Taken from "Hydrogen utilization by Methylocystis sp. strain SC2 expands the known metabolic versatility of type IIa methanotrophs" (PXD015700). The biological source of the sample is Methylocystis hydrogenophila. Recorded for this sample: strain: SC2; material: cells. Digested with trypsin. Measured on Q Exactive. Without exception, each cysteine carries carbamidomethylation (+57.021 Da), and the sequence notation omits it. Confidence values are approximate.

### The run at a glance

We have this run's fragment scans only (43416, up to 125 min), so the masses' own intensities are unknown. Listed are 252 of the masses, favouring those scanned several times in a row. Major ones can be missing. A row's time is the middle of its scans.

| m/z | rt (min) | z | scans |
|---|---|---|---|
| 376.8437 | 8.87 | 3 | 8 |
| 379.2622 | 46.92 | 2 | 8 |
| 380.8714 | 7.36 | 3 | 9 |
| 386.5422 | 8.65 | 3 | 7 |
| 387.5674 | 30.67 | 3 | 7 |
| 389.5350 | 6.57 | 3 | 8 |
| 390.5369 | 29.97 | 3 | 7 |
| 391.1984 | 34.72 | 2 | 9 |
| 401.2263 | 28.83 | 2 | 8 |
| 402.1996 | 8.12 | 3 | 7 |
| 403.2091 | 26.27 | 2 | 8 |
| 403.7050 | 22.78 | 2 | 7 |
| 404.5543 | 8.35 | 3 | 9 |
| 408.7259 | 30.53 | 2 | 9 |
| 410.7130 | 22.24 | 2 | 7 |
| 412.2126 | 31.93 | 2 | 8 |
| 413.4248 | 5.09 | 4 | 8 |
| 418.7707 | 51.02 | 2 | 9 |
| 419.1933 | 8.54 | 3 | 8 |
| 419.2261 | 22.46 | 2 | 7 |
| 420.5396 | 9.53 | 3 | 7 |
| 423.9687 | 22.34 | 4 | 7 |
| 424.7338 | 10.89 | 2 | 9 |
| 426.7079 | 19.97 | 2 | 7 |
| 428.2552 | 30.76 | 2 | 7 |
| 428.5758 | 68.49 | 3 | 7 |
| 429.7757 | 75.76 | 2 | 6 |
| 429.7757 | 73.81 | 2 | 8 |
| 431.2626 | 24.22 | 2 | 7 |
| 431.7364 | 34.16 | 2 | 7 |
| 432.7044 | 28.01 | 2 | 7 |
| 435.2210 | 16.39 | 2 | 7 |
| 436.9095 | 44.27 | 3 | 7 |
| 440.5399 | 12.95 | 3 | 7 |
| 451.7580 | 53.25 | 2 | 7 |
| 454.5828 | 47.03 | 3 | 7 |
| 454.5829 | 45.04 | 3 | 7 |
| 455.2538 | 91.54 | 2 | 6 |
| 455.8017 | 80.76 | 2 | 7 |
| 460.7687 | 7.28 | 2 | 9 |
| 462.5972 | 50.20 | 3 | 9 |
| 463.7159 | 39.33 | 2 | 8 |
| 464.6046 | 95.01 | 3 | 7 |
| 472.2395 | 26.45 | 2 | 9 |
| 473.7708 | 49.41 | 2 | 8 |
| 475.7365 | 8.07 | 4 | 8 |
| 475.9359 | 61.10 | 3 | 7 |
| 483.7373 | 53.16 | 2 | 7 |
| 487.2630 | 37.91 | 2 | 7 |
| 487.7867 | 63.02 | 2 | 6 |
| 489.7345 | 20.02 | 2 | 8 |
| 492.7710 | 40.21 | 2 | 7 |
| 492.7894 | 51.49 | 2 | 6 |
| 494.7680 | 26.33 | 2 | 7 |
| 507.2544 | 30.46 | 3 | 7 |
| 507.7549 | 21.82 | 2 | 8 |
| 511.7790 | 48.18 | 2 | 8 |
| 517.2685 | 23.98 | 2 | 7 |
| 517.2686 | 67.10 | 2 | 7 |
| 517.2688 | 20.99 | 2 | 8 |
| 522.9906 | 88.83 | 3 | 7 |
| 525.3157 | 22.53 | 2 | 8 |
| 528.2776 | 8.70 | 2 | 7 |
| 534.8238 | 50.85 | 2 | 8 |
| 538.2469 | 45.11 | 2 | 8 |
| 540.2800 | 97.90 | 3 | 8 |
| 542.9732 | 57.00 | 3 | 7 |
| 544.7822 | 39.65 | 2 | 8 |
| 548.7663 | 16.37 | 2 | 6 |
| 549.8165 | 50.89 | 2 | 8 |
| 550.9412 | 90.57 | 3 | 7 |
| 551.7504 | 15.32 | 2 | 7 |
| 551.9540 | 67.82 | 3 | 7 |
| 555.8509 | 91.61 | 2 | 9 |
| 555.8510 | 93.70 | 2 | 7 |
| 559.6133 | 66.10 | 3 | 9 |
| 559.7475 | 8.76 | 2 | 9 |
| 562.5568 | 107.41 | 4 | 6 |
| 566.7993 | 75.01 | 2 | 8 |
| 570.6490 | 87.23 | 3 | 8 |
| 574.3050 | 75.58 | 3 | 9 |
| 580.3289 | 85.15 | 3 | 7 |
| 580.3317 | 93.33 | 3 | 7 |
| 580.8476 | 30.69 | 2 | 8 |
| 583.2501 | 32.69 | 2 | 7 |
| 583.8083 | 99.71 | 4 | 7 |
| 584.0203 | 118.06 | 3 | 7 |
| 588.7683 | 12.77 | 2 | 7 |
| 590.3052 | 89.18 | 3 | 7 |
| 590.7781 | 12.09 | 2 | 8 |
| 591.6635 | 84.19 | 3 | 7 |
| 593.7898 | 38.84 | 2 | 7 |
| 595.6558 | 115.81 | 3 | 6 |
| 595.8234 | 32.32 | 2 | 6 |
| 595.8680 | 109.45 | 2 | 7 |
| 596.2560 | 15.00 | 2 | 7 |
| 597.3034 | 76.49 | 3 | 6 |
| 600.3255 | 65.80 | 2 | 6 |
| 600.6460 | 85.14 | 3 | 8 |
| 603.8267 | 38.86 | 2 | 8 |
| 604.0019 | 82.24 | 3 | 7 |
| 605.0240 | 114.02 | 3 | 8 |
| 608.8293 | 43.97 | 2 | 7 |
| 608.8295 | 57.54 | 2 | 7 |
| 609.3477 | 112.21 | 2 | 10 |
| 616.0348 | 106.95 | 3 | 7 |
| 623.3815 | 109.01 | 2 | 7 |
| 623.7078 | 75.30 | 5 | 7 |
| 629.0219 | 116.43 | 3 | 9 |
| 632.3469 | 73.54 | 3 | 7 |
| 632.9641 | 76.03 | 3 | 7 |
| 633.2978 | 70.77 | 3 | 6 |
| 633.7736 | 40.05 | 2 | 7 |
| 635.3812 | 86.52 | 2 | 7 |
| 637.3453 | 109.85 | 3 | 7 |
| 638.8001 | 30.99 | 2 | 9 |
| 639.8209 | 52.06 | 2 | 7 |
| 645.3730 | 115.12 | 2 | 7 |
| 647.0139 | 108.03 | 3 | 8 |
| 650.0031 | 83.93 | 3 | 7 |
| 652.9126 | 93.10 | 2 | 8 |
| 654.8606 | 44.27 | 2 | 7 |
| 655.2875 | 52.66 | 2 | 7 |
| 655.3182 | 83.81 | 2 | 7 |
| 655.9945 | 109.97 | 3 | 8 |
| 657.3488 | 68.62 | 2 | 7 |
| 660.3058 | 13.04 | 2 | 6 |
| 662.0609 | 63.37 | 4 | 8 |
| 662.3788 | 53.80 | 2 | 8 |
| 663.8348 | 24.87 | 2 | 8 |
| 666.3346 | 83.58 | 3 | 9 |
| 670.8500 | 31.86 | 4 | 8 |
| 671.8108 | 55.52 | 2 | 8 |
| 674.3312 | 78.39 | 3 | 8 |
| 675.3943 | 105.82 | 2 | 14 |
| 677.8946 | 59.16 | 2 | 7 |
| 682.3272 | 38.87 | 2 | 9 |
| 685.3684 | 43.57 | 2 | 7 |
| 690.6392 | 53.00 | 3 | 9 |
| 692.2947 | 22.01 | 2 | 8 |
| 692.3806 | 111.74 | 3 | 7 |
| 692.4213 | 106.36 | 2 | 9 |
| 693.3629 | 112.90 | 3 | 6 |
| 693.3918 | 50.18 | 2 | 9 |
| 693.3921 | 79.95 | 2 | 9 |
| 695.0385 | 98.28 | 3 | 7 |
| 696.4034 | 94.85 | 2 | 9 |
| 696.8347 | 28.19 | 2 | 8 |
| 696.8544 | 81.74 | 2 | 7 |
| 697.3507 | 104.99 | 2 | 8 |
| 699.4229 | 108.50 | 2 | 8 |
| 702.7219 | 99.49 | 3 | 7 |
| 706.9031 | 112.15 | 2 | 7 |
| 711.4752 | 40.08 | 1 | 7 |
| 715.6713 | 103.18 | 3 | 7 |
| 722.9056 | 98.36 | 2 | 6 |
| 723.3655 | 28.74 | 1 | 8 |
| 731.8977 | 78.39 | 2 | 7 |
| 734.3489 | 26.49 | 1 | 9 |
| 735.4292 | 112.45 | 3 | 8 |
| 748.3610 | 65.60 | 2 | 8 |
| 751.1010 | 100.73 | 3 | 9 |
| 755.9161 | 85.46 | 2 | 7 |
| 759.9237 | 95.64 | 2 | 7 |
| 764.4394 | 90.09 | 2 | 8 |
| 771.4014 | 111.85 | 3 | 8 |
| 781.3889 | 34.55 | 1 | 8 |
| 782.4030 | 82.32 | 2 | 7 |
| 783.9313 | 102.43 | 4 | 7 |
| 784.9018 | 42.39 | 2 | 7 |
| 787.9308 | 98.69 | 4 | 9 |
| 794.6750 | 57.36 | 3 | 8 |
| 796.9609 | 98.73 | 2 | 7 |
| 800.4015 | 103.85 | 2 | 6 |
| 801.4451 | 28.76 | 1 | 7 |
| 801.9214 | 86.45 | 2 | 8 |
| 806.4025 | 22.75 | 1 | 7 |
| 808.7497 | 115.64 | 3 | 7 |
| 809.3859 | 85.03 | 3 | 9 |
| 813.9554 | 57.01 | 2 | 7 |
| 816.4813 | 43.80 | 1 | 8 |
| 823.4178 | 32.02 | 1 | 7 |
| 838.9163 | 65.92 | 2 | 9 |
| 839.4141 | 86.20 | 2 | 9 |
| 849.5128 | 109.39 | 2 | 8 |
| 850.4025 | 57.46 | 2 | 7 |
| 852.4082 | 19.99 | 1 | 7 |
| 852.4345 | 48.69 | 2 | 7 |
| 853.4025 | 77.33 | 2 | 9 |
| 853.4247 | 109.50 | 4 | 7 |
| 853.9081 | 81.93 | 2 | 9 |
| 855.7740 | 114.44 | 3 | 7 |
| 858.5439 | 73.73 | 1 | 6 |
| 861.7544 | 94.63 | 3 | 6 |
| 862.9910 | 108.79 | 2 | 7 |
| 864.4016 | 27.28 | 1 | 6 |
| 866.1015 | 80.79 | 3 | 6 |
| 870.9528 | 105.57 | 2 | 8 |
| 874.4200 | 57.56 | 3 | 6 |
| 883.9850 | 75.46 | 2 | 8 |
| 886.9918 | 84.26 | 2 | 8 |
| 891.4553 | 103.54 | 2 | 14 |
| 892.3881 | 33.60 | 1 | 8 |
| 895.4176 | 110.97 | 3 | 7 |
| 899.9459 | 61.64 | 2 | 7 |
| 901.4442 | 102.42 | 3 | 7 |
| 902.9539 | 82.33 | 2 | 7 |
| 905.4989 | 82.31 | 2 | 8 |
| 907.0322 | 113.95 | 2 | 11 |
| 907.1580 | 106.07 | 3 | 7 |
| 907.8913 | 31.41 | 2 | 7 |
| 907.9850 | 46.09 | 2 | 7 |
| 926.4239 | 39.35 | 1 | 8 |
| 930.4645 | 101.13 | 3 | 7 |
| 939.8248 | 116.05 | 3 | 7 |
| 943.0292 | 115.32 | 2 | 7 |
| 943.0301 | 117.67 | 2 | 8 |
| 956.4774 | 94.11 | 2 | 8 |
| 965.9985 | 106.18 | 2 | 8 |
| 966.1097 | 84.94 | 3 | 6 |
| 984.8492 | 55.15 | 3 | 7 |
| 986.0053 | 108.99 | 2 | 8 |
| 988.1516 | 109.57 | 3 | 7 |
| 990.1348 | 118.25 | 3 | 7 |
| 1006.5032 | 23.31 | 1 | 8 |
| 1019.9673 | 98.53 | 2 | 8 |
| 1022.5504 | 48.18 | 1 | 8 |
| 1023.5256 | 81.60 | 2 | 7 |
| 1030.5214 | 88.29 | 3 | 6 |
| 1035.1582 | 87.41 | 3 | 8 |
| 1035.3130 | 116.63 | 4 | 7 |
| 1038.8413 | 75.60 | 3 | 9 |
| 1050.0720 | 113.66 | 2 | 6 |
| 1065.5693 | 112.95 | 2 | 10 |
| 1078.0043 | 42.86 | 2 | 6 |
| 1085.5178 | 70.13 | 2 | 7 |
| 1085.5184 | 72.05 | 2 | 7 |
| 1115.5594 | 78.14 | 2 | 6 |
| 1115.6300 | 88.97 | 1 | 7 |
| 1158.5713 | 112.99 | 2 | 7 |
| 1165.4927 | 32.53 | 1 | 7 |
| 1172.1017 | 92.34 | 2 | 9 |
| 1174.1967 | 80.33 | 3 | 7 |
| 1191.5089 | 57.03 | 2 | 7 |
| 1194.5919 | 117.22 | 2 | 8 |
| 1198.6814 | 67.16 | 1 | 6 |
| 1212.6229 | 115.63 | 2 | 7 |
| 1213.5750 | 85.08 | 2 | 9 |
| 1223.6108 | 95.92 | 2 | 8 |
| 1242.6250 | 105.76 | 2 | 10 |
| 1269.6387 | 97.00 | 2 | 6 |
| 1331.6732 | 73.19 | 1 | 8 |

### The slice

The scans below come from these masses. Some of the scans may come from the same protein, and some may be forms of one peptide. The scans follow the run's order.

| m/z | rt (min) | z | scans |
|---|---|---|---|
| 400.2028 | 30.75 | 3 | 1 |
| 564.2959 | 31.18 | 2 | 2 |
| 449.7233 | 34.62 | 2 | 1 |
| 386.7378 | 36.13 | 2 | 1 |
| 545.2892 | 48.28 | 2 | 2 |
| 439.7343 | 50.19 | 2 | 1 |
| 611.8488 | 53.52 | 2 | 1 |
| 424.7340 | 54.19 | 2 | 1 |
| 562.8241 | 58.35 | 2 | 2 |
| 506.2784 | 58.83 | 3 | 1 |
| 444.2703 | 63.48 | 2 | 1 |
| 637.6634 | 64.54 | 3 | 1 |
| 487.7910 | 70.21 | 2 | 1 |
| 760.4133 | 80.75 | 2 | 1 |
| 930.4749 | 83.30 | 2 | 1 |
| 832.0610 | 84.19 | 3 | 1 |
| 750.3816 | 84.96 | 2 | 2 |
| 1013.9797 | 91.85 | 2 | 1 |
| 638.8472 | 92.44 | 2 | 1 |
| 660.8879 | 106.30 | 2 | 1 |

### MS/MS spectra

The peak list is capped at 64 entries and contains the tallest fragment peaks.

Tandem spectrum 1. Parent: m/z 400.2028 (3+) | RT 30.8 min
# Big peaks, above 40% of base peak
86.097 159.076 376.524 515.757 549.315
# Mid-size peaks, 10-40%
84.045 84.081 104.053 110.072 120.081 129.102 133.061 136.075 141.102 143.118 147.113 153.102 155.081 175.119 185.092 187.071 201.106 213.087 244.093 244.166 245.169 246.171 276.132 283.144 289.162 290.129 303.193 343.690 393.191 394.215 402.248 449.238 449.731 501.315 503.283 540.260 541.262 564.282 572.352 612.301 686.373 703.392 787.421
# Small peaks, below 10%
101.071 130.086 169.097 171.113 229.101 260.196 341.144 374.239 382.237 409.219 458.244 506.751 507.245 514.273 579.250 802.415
Annotation:
376.524 → y9^3
515.757 → y8^2
86.097 → imm. L/I
549.315 → y4
110.072 → imm. H
120.081 → imm. F
175.119 → y1
449.731 → y7-NH3^2
564.282 → y9^2
402.248 → y3
686.373 → y5
141.102 → a2
343.690 → y5^2
787.421 → y6
213.087 → PD internal
394.215 → y6^2
449.238 → y7-H2O^2
244.093 → DQ internal
185.092 → PD-CO internal
289.162 → y2
84.045 → imm. Q-NH3
507.245 → y8-NH3^2
341.144 → PDQ internal
169.097 → b2
506.751 → y8-H2O^2
458.244 → y7^2
101.071 → imm. Q
579.250 → PDQTH internal
Suggested sequence: APDQTHFLNR, 99%

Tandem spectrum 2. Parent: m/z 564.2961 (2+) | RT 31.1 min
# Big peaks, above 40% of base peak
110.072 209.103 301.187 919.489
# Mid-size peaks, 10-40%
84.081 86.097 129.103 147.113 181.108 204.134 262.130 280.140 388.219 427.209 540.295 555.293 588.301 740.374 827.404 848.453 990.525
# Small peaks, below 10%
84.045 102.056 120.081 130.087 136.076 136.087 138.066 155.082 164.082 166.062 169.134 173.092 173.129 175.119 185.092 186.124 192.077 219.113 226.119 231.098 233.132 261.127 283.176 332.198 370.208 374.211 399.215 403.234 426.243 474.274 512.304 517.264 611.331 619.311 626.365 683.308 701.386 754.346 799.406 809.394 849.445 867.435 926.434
Annotation:
110.072 → imm. H
209.103 → b2
301.187 → y3
919.489 → y9
181.108 → a2
388.219 → y4
990.525 → y10
147.113 → y1
129.103 → y1-H2O
262.130 → b3-H2O
280.140 → b3
84.081 → imm. K-NH3
848.453 → y8
427.209 → b4
204.134 → y2
827.404 → b8
555.293 → precursor-H2O^2
588.301 → y6
86.097 → imm. L/I
740.374 → b7
540.295 → b5
611.331 → b6
701.386 → y7
120.081 → imm. F
809.394 → b8-H2O
130.087 → y1-NH3
283.176 → y3-H2O
517.264 → y5
102.056 → imm. E
399.215 → a4
186.124 → y2-H2O
332.198 → AFL internal
403.234 → AAFL internal
84.045 → imm. E-H2O
155.082 → PG internal
185.092 → SP internal
799.406 → a8
370.208 → y4-H2O
219.113 → AF internal
Suggested sequence: HAAFLAESPGK, 99%

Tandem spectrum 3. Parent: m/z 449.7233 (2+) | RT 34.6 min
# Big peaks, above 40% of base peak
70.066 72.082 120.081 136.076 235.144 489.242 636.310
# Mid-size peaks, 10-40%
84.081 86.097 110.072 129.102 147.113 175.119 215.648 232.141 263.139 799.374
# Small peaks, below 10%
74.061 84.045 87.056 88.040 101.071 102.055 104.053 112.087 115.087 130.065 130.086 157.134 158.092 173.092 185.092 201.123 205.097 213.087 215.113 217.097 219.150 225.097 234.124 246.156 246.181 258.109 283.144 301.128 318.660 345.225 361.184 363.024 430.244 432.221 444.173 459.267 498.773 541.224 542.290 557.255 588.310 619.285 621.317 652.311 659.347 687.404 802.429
Annotation: no ion series assigned
Suggested sequence: no reliable match

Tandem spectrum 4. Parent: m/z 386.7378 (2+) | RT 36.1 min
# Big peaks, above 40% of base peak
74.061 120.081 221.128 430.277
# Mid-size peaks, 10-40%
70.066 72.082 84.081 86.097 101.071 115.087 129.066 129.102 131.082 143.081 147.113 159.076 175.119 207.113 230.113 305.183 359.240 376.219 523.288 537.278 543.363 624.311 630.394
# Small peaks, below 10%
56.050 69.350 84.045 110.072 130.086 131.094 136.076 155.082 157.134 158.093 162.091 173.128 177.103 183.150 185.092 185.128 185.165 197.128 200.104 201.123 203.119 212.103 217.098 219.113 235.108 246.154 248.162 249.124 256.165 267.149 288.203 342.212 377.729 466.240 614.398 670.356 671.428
Annotation:
430.277 → y4
74.061 → a1
86.097 → imm. L/I
159.076 → b2
175.119 → y1
230.113 → b3
543.363 → y5
359.240 → y3
131.082 → a2
614.398 → y6
212.103 → b3-H2O
377.729 → precursor-H2O^2
342.212 → y3-NH3
256.165 → ALA internal
246.154 → y2
158.093 → y1-NH3
Suggested sequence: TGALALAR, 99%

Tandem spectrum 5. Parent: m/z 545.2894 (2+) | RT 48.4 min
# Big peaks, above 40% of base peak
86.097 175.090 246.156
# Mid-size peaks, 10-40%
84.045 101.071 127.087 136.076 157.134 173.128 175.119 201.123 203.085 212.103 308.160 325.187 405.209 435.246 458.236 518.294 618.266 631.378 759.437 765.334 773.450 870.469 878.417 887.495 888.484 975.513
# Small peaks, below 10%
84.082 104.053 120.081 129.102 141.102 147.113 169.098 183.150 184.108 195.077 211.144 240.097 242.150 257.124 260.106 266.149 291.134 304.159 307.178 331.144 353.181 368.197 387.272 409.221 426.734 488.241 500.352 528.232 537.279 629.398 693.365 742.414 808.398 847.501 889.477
Annotation:
86.097 → imm. L/I
175.090 → a2
518.294 → y4
101.071 → imm. Q
759.437 → y6
631.378 → y5
435.246 → y7-H2O^2
887.495 → y7
405.209 → y3
175.119 → y1
203.085 → b2
870.469 → y7-NH3
84.045 → imm. E-H2O
242.150 → QL internal
104.053 → imm. M
257.124 → QQ internal
304.159 → y2
331.144 → b3
742.414 → y6-NH3
260.106 → MQ internal
Suggested sequence: AMQQLLTER, 99%
Further peaks fit a co-eluting peptide: NPLFCPDAR, charge 2, m/z 545.26; its peaks: b2 212.103, y2 246.156, b3 325.187, y4 458.236, y5 618.266, y6 765.334, y7 878.417

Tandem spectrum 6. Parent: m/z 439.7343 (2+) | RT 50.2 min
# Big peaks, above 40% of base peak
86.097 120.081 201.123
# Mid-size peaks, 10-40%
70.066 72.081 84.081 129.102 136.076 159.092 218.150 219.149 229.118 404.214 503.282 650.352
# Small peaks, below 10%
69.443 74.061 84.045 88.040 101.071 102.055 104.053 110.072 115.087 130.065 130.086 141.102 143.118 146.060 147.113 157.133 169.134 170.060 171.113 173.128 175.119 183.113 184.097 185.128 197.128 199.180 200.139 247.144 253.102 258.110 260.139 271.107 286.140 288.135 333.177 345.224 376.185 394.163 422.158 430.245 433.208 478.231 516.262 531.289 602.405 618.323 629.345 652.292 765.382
Annotation:
201.123 → a2
86.097 → imm. L/I
120.081 → imm. F
650.352 → y6
218.150 → y2
503.282 → y5
404.214 → y4
229.118 → b2
72.081 → imm. V
129.102 → y1-H2O
219.149 → FV-CO internal
84.081 → imm. K-NH3
147.113 → y1
247.144 → FV internal
333.177 → y3
286.140 → VAD internal
200.139 → y2-H2O
130.086 → y1-NH3
376.185 → b3
433.208 → FVAD internal
143.118 → VA-CO internal
171.113 → VA internal
88.040 → a1
258.110 → ADA internal
Suggested sequence: DLFVADAK, 99%

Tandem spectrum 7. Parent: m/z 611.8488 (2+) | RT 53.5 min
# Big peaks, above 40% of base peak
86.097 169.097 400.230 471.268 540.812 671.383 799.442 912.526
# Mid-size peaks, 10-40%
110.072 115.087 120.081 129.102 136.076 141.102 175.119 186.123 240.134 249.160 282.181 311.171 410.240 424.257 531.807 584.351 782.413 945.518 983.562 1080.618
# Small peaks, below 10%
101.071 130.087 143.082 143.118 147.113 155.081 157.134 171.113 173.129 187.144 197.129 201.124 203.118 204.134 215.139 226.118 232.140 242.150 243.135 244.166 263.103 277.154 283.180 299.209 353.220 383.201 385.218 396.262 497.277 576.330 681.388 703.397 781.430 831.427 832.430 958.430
Annotation:
540.812 → y11^2
799.442 → y8
671.383 → y7
169.097 → AP internal
86.097 → imm. L/I
400.230 → y4
912.526 → y9
471.268 → y5
584.351 → y6
282.181 → PAL internal
141.102 → AP-CO internal
410.240 → PALQ internal
983.562 → y10
311.171 → b4
240.134 → b3
1080.618 → y11
175.119 → y1
115.087 → a2
424.257 → b5
782.413 → y8-NH3
531.807 → y11-H2O^2
143.082 → b2
242.150 → LQ internal
396.262 → a5
353.220 → APAL internal
383.201 → y4-NH3
173.129 → SL-CO internal
781.430 → y8-H2O
201.124 → SL internal
226.118 → APG internal
576.330 → y12^2
101.071 → imm. Q
155.081 → PG internal
Suggested sequence: AAPALQSLAPGAR, 99%

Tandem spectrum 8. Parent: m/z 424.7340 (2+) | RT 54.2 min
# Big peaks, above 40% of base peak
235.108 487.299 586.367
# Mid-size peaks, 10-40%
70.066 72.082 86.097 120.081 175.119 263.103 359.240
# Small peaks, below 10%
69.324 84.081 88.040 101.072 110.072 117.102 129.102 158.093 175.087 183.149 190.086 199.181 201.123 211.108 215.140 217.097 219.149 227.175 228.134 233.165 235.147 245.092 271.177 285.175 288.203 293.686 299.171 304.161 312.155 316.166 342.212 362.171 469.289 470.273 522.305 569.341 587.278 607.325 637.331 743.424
Annotation:
235.108 → a2
487.299 → y4
586.367 → y5
263.103 → b2
72.082 → imm. V
86.097 → imm. L/I
359.240 → y3
120.081 → imm. F
175.119 → y1
470.273 → y4-NH3
88.040 → a1
228.134 → VQ internal
469.289 → y4-H2O
288.203 → y2
293.686 → y5^2
101.072 → imm. Q
245.092 → b2-H2O
158.093 → y1-NH3
569.341 → y5-NH3
342.212 → y3-NH3
362.171 → b3
271.177 → y2-NH3
285.175 → y5-NH3^2
299.171 → VQA internal
Suggested sequence: DFVQALR, 99%

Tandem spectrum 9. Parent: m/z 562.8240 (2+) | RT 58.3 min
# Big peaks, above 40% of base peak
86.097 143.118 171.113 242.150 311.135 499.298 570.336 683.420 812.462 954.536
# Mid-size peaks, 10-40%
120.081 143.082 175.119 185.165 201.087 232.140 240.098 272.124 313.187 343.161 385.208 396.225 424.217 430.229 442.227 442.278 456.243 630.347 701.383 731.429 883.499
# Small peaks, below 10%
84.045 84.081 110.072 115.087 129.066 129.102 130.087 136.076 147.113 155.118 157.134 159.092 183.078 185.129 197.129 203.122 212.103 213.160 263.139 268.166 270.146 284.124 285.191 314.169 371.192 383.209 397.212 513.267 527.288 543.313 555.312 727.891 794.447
Annotation:
499.298 → y5
570.336 → y6
143.118 → a2
171.113 → b2
954.536 → y10
683.420 → y7
242.150 → b3
812.462 → y8
86.097 → imm. L/I
883.499 → y9
272.124 → AAE internal
442.278 → y4
143.082 → AA internal
442.227 → b5
313.187 → b4
424.217 → b5-H2O
385.208 → AAEL internal
201.087 → AE internal
232.140 → y2
175.119 → y1
285.191 → a4
115.087 → AA-CO internal
157.134 → LA-CO internal
314.169 → AEL internal
183.078 → AE-H2O internal
555.312 → b6
185.129 → LA internal
129.066 → AG internal
84.045 → imm. E-H2O
371.192 → VAAE internal
268.166 → GPL internal
794.447 → y8-H2O
Suggested sequence: AVAAELAGPLGR, 99%

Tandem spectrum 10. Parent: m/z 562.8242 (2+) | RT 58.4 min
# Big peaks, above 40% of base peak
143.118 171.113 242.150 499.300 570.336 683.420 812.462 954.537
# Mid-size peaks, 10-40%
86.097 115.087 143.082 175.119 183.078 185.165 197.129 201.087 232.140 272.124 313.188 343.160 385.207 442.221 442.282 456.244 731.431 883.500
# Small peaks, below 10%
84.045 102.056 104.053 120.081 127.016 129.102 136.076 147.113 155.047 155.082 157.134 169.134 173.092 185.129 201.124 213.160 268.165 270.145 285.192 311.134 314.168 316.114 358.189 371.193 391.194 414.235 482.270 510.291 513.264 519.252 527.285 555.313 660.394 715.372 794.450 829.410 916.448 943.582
Same precursor as scan 9 and at about the same time. Recurring here: that scan's y2, y4, y5, y6, y7, y8, y9 and y10.
Annotation:
499.300 → y5
570.336 → y6
143.118 → a2
171.113 → b2
683.420 → y7
954.537 → y10
242.150 → b3
812.462 → y8
883.500 → y9
86.097 → imm. L/I
272.124 → AAE internal
143.082 → AA internal
442.282 → y4
313.188 → b4
201.087 → AE internal
175.119 → y1
385.207 → AAEL internal
232.140 → y2
115.087 → AA-CO internal
183.078 → AE-H2O internal
314.168 → AEL internal
371.193 → VAAE internal
102.056 → imm. E
285.192 → a4
555.313 → b6
173.092 → AE-CO internal
157.134 → LA-CO internal
185.129 → LA internal
794.450 → y8-H2O
482.270 → y5-NH3
84.045 → imm. E-H2O
268.165 → GPL internal
155.082 → GP internal
Suggested sequence: AVAAELAGPLGR, 99%

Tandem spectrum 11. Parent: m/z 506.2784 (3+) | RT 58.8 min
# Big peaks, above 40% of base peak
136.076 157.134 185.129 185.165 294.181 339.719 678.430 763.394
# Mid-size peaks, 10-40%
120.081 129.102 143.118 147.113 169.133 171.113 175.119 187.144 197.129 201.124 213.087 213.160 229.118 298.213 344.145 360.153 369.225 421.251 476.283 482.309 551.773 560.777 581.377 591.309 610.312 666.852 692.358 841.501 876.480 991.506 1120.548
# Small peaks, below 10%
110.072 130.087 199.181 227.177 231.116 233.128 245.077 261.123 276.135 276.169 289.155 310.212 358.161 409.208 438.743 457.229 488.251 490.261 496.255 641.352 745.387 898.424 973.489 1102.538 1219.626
Annotation:
157.134 → a2
185.129 → b2
763.394 → y8
1120.548 → y11
692.358 → y7
991.506 → y10
610.312 → y12^2
476.283 → y5
666.852 → y13^2
560.777 → y11^2
129.102 → y1-H2O
876.480 → y9
591.309 → y6
344.145 → VED internal
551.773 → y11-H2O^2
298.213 → b3
147.113 → y1
457.229 → LVED internal
1102.538 → y11-H2O
358.161 → EDL internal
496.255 → y10^2
438.743 → y9^2
130.087 → y1-NH3
745.387 → y8-H2O
641.352 → b6
1219.626 → y12
973.489 → y10-H2O
Suggested sequence: ALLVEDLATDGGSKK, 99%
Further peaks fit a co-eluting peptide: AVYPVLPPR, charge 2, m/z 506.30; its peaks: b2 171.113, y1 175.119, y3 369.225, y4 482.309, y5 581.377, y6 678.430

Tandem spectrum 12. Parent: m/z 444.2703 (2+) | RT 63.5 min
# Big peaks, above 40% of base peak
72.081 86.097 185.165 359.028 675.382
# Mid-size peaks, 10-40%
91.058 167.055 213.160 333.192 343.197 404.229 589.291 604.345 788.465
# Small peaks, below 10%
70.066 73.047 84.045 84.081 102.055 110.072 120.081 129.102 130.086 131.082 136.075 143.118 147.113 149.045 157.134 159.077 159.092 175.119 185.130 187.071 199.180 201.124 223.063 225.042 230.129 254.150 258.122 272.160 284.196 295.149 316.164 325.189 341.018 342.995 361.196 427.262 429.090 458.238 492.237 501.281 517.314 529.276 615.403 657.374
Annotation:
185.165 → a2
72.081 → imm. V
86.097 → imm. L/I
675.382 → y6
213.160 → b2
333.192 → y2
788.465 → y7
343.197 → ASLA internal
604.345 → y5
404.229 → y3
272.160 → LAS internal
159.092 → imm. W
147.113 → y1
185.130 → LA internal
157.134 → LA-CO internal
254.150 → LAS-H2O internal
129.102 → y1-H2O
517.314 → y4
159.077 → AS internal
84.081 → imm. K-NH3
657.374 → y6-H2O
130.086 → y1-NH3
284.196 → b3
316.164 → y2-NH3
131.082 → AS-CO internal
230.129 → AW-CO internal
201.124 → SL internal
458.238 → SLAW internal
258.122 → AW internal
Suggested sequence: VLASLAWK, 99%

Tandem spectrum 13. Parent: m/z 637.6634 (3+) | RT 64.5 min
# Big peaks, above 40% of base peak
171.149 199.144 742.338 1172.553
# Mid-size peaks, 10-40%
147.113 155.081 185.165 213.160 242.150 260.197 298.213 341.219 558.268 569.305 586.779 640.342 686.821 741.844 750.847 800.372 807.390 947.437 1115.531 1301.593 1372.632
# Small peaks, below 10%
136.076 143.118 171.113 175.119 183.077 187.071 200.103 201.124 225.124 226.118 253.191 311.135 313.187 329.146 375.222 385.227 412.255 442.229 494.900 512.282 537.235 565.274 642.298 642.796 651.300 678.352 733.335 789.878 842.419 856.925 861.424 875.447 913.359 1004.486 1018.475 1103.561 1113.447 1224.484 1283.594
Annotation:
199.144 → b2
171.149 → a2
1172.553 → y11
742.338 → y14-NH3^2
298.213 → b3
1115.531 → y10
586.779 → y11^2
947.437 → y8
800.372 → y7
686.821 → y13^2
741.844 → y14-H2O^2
242.150 → LQ internal
185.165 → VL-CO internal
260.197 → y2
1372.632 → y13
1301.593 → y12
558.268 → y10^2
640.342 → y6
807.390 → y15^2
341.219 → VLQ internal
569.305 → y5
213.160 → VL internal
750.847 → y14^2
147.113 → y1
155.081 → GP internal
651.300 → y12^2
1018.475 → y9
200.103 → QA internal
856.925 → y16^2
375.222 → y3
329.146 → QAE internal
313.187 → LQA internal
226.118 → GPA internal
642.796 → y12-H2O^2 isotope
642.298 → y12-H2O^2
187.071 → EG internal
412.255 → VLQA internal
311.135 → QAE-H2O internal
512.282 → y4
442.229 → LQAE internal
1283.594 → y12-H2O
Suggested sequence: VVVLQAEGPAFCAGHDLK, 99%

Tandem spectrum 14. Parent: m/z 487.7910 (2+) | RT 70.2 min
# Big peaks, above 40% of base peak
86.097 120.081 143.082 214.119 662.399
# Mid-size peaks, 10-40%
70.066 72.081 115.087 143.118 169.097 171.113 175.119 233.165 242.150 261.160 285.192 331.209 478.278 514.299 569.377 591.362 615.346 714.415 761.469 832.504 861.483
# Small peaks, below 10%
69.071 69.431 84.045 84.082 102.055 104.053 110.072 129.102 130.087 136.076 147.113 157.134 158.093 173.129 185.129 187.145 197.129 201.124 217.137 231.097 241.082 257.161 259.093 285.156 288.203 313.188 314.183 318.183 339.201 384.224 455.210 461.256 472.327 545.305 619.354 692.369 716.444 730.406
Annotation:
86.097 → imm. L/I
662.399 → y6
214.119 → b3
143.082 → b2
120.081 → imm. F
591.362 → y5
233.165 → LF-CO internal
115.087 → a2
72.081 → imm. V
285.192 → a4
832.504 → y8
143.118 → AV-CO internal
478.278 → y4
761.469 → y7
175.119 → y1
261.160 → LF internal
171.113 → AV internal
331.209 → y3
242.150 → AAV internal
313.188 → b4
157.134 → AL-CO internal
461.256 → y4-NH3
384.224 → b5
185.129 → AL internal
158.093 → y1-NH3
314.183 → y3-NH3
318.183 → LFG internal
257.161 → y2-NH3
Suggested sequence: AAAVALFGVR, 99%

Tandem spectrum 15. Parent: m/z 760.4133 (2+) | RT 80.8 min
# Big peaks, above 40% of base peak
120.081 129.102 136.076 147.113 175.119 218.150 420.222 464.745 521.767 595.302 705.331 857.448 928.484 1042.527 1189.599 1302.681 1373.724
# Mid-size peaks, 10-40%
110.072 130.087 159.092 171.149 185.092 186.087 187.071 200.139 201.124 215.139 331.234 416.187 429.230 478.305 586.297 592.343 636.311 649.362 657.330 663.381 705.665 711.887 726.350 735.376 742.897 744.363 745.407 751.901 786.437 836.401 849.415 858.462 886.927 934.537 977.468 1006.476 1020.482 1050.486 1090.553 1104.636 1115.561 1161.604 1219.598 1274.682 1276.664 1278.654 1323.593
Annotation:
120.081 → imm. F
218.150 → y2
1042.527 → b11
595.302 → b12^2
147.113 → y1
1189.599 → b12
129.102 → y1-H2O
1302.681 → b13
464.745 → b10^2
857.448 → b9
928.484 → b10
521.767 → b11^2
1373.724 → b14
420.222 → b9-H2O^2
331.234 → y3
130.087 → y1-NH3
416.187 → b4
586.297 → b6
744.363 → b8
1274.682 → a13
657.330 → b7
200.139 → y2-H2O
1161.604 → a12
751.901 → precursor-NH3^2
663.381 → y6
478.305 → y4
429.230 → b9^2
187.071 → DA internal
592.343 → y5
1104.636 → y11
201.124 → y2-NH3
186.087 → AN internal
934.537 → y9
726.350 → b8-H2O
Suggested sequence: SRGDAVASIANFLAK, 99%
Further peaks fit a co-eluting peptide: VVSWDEAVGFAADR, charge 2, m/z 761.37; its peaks: y1 175.119, y6 636.311, y7 735.376, y10 1050.486, y12 1323.593

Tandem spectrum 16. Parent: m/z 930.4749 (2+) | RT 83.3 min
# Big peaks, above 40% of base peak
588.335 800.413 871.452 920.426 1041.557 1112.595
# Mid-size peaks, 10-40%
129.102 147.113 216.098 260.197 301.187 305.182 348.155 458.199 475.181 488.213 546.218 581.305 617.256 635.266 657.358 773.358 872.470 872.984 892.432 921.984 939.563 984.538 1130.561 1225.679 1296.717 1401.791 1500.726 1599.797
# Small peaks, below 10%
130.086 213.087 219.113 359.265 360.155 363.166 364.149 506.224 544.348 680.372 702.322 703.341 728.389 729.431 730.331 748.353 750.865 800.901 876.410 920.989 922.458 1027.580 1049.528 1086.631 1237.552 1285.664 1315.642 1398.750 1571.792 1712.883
Annotation:
588.335 → y6
800.413 → y8
1112.595 → y12
1041.557 → y11
871.452 → y9
617.256 → b6-H2O
635.266 → b6
147.113 → y1
1225.679 → y13
546.218 → b5-H2O
129.102 → y1-H2O
475.181 → b4-H2O
1296.717 → y14
984.538 → y10
305.182 → y3
876.410 → b9
130.086 → y1-NH3
748.353 → b7
213.087 → b2-H2O
364.149 → TFD internal
360.155 → b3-H2O
1712.883 → y18-H2O
Suggested sequence: ETFDAAIAGLAPDPSVSAK, 99%

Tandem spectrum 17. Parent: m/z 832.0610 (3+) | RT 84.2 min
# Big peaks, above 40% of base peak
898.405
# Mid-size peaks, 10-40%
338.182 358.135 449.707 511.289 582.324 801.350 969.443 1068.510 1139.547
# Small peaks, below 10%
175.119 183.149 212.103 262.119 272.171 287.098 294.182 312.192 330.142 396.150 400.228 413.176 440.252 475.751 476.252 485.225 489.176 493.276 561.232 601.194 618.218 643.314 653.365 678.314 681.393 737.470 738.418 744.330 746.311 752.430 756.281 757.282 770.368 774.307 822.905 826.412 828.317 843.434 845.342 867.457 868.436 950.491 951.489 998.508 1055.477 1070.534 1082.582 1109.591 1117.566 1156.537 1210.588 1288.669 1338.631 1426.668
Annotation:
898.405 → y8
969.443 → y9
338.182 → y2
449.707 → y8^2
1068.510 → y10
582.324 → PLTQAA internal
1139.547 → y11
801.350 → y7
358.135 → b4
511.289 → PLTQA internal
774.307 → b8
845.342 → b9
1210.588 → y12
618.218 → b6
440.252 → PLTQ internal
175.119 → y1
757.282 → b8-NH3
744.330 → y6
489.176 → b5
828.317 → b9-NH3
561.232 → PGGSFD internal
330.142 → a4
485.225 → y9^2
287.098 → b3
294.182 → PLT-H2O internal
1055.477 → b11
1338.631 → y13
312.192 → PLT internal
1156.537 → b12
1426.668 → b15
601.194 → b6-NH3
746.311 → a8
212.103 → PGG internal
Suggested sequence: GDNAMEGVAPLTQAAVAPGGSFDYR, 99%

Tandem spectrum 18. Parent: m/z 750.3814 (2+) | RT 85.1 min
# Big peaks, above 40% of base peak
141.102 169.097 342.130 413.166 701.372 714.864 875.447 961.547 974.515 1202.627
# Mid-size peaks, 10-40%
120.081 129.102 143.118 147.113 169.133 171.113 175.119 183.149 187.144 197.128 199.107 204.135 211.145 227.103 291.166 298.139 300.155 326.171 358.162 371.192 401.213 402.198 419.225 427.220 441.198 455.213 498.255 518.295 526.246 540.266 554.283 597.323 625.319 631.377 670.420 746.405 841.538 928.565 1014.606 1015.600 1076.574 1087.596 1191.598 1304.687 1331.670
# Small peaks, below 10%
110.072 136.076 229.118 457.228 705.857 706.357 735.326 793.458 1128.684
Annotation: no ion series assigned
Suggested sequence: no confident match

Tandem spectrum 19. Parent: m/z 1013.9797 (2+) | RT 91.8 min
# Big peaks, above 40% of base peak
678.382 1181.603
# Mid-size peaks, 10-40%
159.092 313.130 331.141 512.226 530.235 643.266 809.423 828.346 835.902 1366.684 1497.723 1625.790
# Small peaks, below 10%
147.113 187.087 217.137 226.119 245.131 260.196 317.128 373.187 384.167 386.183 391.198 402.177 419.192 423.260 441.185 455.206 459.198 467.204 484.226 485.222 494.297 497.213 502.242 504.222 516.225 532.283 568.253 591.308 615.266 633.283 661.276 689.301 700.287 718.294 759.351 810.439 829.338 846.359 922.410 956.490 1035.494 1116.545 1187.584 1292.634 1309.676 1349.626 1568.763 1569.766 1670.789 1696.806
Annotation:
1181.603 → y10
678.382 → y6
1366.684 → y12
159.092 → imm. W
512.226 → b6-H2O
809.423 → y7
1497.723 → y13
313.130 → b3-H2O
643.266 → b7-H2O
1625.790 → y15
331.141 → b3
530.235 → b6
828.346 → b9-H2O
956.490 → y8
1292.634 → y11-NH3
502.242 → a6
846.359 → b9
441.185 → b5-H2O
384.167 → b4-H2O
226.119 → QP internal
661.276 → b7
423.260 → y3
700.287 → b8-H2O
419.192 → PSAY internal
402.177 → b4
317.128 → MGQ internal
373.187 → PQF internal
260.196 → y2
591.308 → y10^2
1696.806 → y16
147.113 → y1
829.338 → b9-NH3
633.283 → a7
1569.766 → y14 isotope
494.297 → y4
1568.763 → y14
459.198 → b5
386.183 → WAGA internal
718.294 → b8
Suggested sequence: GSWAGAMGQPQFMPSAYLK, 99%

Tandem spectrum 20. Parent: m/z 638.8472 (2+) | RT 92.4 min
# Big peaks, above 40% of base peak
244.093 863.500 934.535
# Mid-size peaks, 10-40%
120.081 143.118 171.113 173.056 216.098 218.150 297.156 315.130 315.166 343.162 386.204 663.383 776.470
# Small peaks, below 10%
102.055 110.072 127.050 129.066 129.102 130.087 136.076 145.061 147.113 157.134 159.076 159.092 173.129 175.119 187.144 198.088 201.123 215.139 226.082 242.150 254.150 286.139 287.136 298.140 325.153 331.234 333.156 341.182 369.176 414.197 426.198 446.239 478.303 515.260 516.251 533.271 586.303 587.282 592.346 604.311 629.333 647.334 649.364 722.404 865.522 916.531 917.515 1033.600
Compared with scan 15, this peptide measures about 243.13 Da lighter. The peaks in common include scan 15's y1, y2, y3, y4, y5, y6 and y9. Moved by the same mass: that scan's b4 to 173.056 (b2 here), b6 to 343.162 (b4 here), b7 to 414.197 (b5 here).
Annotation:
244.093 → b3
934.535 → y9
863.500 → y8
663.383 → y6
120.081 → imm. F
143.118 → AV-CO internal
315.166 → a4
343.162 → b4
171.113 → AV internal
776.470 → y7
173.056 → b2
218.150 → y2
386.204 → a5
216.098 → a3
592.346 → y5
331.234 → y3
147.113 → y1
333.156 → ANF internal
478.303 → y4
129.102 → y1-H2O
446.239 → IANF internal
414.197 → b5
1033.600 → y10
916.531 → y9-H2O
226.082 → b3-H2O
325.153 → b4-H2O
201.123 → y2-NH3
286.139 → DAV internal
917.515 → y9-NH3
130.087 → y1-NH3
242.150 → AVA internal
145.061 → a2
159.076 → AS internal
Suggested sequence: GDAVASIANFLAK, 99%

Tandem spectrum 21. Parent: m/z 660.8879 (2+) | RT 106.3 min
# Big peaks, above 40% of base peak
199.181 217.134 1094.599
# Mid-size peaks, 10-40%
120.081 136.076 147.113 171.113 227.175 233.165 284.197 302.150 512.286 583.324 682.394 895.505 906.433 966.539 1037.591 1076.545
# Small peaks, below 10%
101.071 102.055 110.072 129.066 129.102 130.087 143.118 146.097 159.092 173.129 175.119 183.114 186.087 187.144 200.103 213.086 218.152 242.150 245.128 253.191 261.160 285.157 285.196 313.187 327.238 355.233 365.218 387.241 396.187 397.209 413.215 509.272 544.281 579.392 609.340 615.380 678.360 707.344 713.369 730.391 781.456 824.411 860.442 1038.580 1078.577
Annotation:
199.181 → a2
1094.599 → y11
120.081 → imm. F
284.197 → b3
227.175 → b2
583.324 → y5
966.539 → y9
682.394 → y6
895.505 → y8
512.286 → y4
147.113 → y1
171.113 → IG internal
781.456 → y7
365.218 → y3
129.102 → y1-H2O
101.071 → GA-CO internal
313.187 → NVV internal
129.066 → GA internal
242.150 → IGA internal
218.152 → y2
186.087 → AN internal
130.087 → y1-NH3
143.118 → IG-CO internal
327.238 → a4
200.103 → GAA internal
355.233 → b4
285.157 → ANV internal
Suggested sequence: LIGAANVVAFFAK, 99%

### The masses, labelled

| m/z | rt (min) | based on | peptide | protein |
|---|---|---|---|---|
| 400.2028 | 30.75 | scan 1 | APDQTHFLNR | Hopanoid biosynthesis associated radical SAM protein HpnH (A0A9W6GRX0) |
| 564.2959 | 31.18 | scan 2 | HAAFLAESPGK | Multicopper oxidase family protein (A0A3G8M3P3) |
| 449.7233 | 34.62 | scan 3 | unknown | - |
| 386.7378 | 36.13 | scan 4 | TGALALAR | Enoyl-CoA hydratase domain-containing protein 3, mitochondrial (A0A3G8M616) |
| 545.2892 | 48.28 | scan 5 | AMQQLLTER | Lytic murein transglycosylase (A0ABX6ELS0) |
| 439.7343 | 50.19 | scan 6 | DLFVADAK | Multicopper oxidase family protein (A0A3G8M3P3) |
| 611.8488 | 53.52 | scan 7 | AAPALQSLAPGAR | Multicopper oxidase family protein (A0A3G8M3P3) |
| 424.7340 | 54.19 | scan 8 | DFVQALR | pyrE |
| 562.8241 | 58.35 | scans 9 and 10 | AVAAELAGPLGR | Lytic murein transglycosylase (A0ABX6ELS0) |
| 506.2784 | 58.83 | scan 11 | ALLVEDLATDGGSKK | pyrE |
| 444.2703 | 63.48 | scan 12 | VLASLAWK | Lytic murein transglycosylase (A0ABX6ELS0) |
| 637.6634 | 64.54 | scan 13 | VVVLQAEGPAFCAGHDLK | Enoyl-CoA hydratase domain-containing protein 3, mitochondrial (A0A3G8M616) |
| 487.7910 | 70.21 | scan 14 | AAAVALFGVR | Hopanoid biosynthesis associated radical SAM protein HpnH (A0A9W6GRX0) |
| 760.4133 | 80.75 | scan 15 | SRGDAVASIANFLAK | Lytic murein transglycosylase (A0ABX6ELS0) |
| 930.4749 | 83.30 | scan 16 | ETFDAAIAGLAPDPSVSAK | Lytic murein transglycosylase (A0ABX6ELS0) |
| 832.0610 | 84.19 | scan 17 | GDNAMEGVAPLTQAAVAPGGSFDYR | Multicopper oxidase family protein (A0A3G8M3P3) |
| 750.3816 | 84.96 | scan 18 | unknown | - |
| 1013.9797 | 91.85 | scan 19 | GSWAGAMGQPQFMPSAYLK | Lytic murein transglycosylase (A0ABX6ELS0) |
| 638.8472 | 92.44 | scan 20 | GDAVASIANFLAK | Lytic murein transglycosylase (A0ABX6ELS0) |
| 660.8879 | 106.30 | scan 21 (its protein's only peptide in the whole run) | LIGAANVVAFFAK | Precorrin-2 C(20)-methyltransferase (A0ABX6EF20) (rests on one peptide) |

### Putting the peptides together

- Scans 1 and 14: 2 peptides of Hopanoid biosynthesis associated radical SAM protein HpnH (LMG27198_09440, A0A9W6GRX0, Methylocystis echinoides). These scans cover residues 206-215 and 327-336 of its 383 residues.
- Scans 2, 6, 7 and 17: 4 peptides of Multicopper oxidase family protein (EHO51_03780, A0A3G8M3P3, Methylocystis rosea). These scans cover residues 94-118, 204-216, 294-301 and 419-429 of its 451 residues.
- Scans 4 and 13: 2 peptides of Enoyl-CoA hydratase domain-containing protein 3, mitochondrial (EHO51_09935, A0A3G8M616, Methylocystis rosea). These scans cover residues 56-73 and 198-205 of its 268 residues.
- Scans 5, 9, 10, 12, 15, 16, 19 and 20: 7 peptides of Lytic murein transglycosylase (F7D13_13030, A0ABX6ELS0, Methylocystis rosea). These scans cover residues 59-77, 106-117, 151-158, 188-206, 222-236 and 351-359 of its 405 residues.
- Scans 8 and 11: 2 peptides of Orotate phosphoribosyltransferase (pyrE, A0A3G8M4Z9, Methylocystis rosea). These scans cover residues 125-146 of its 227 residues.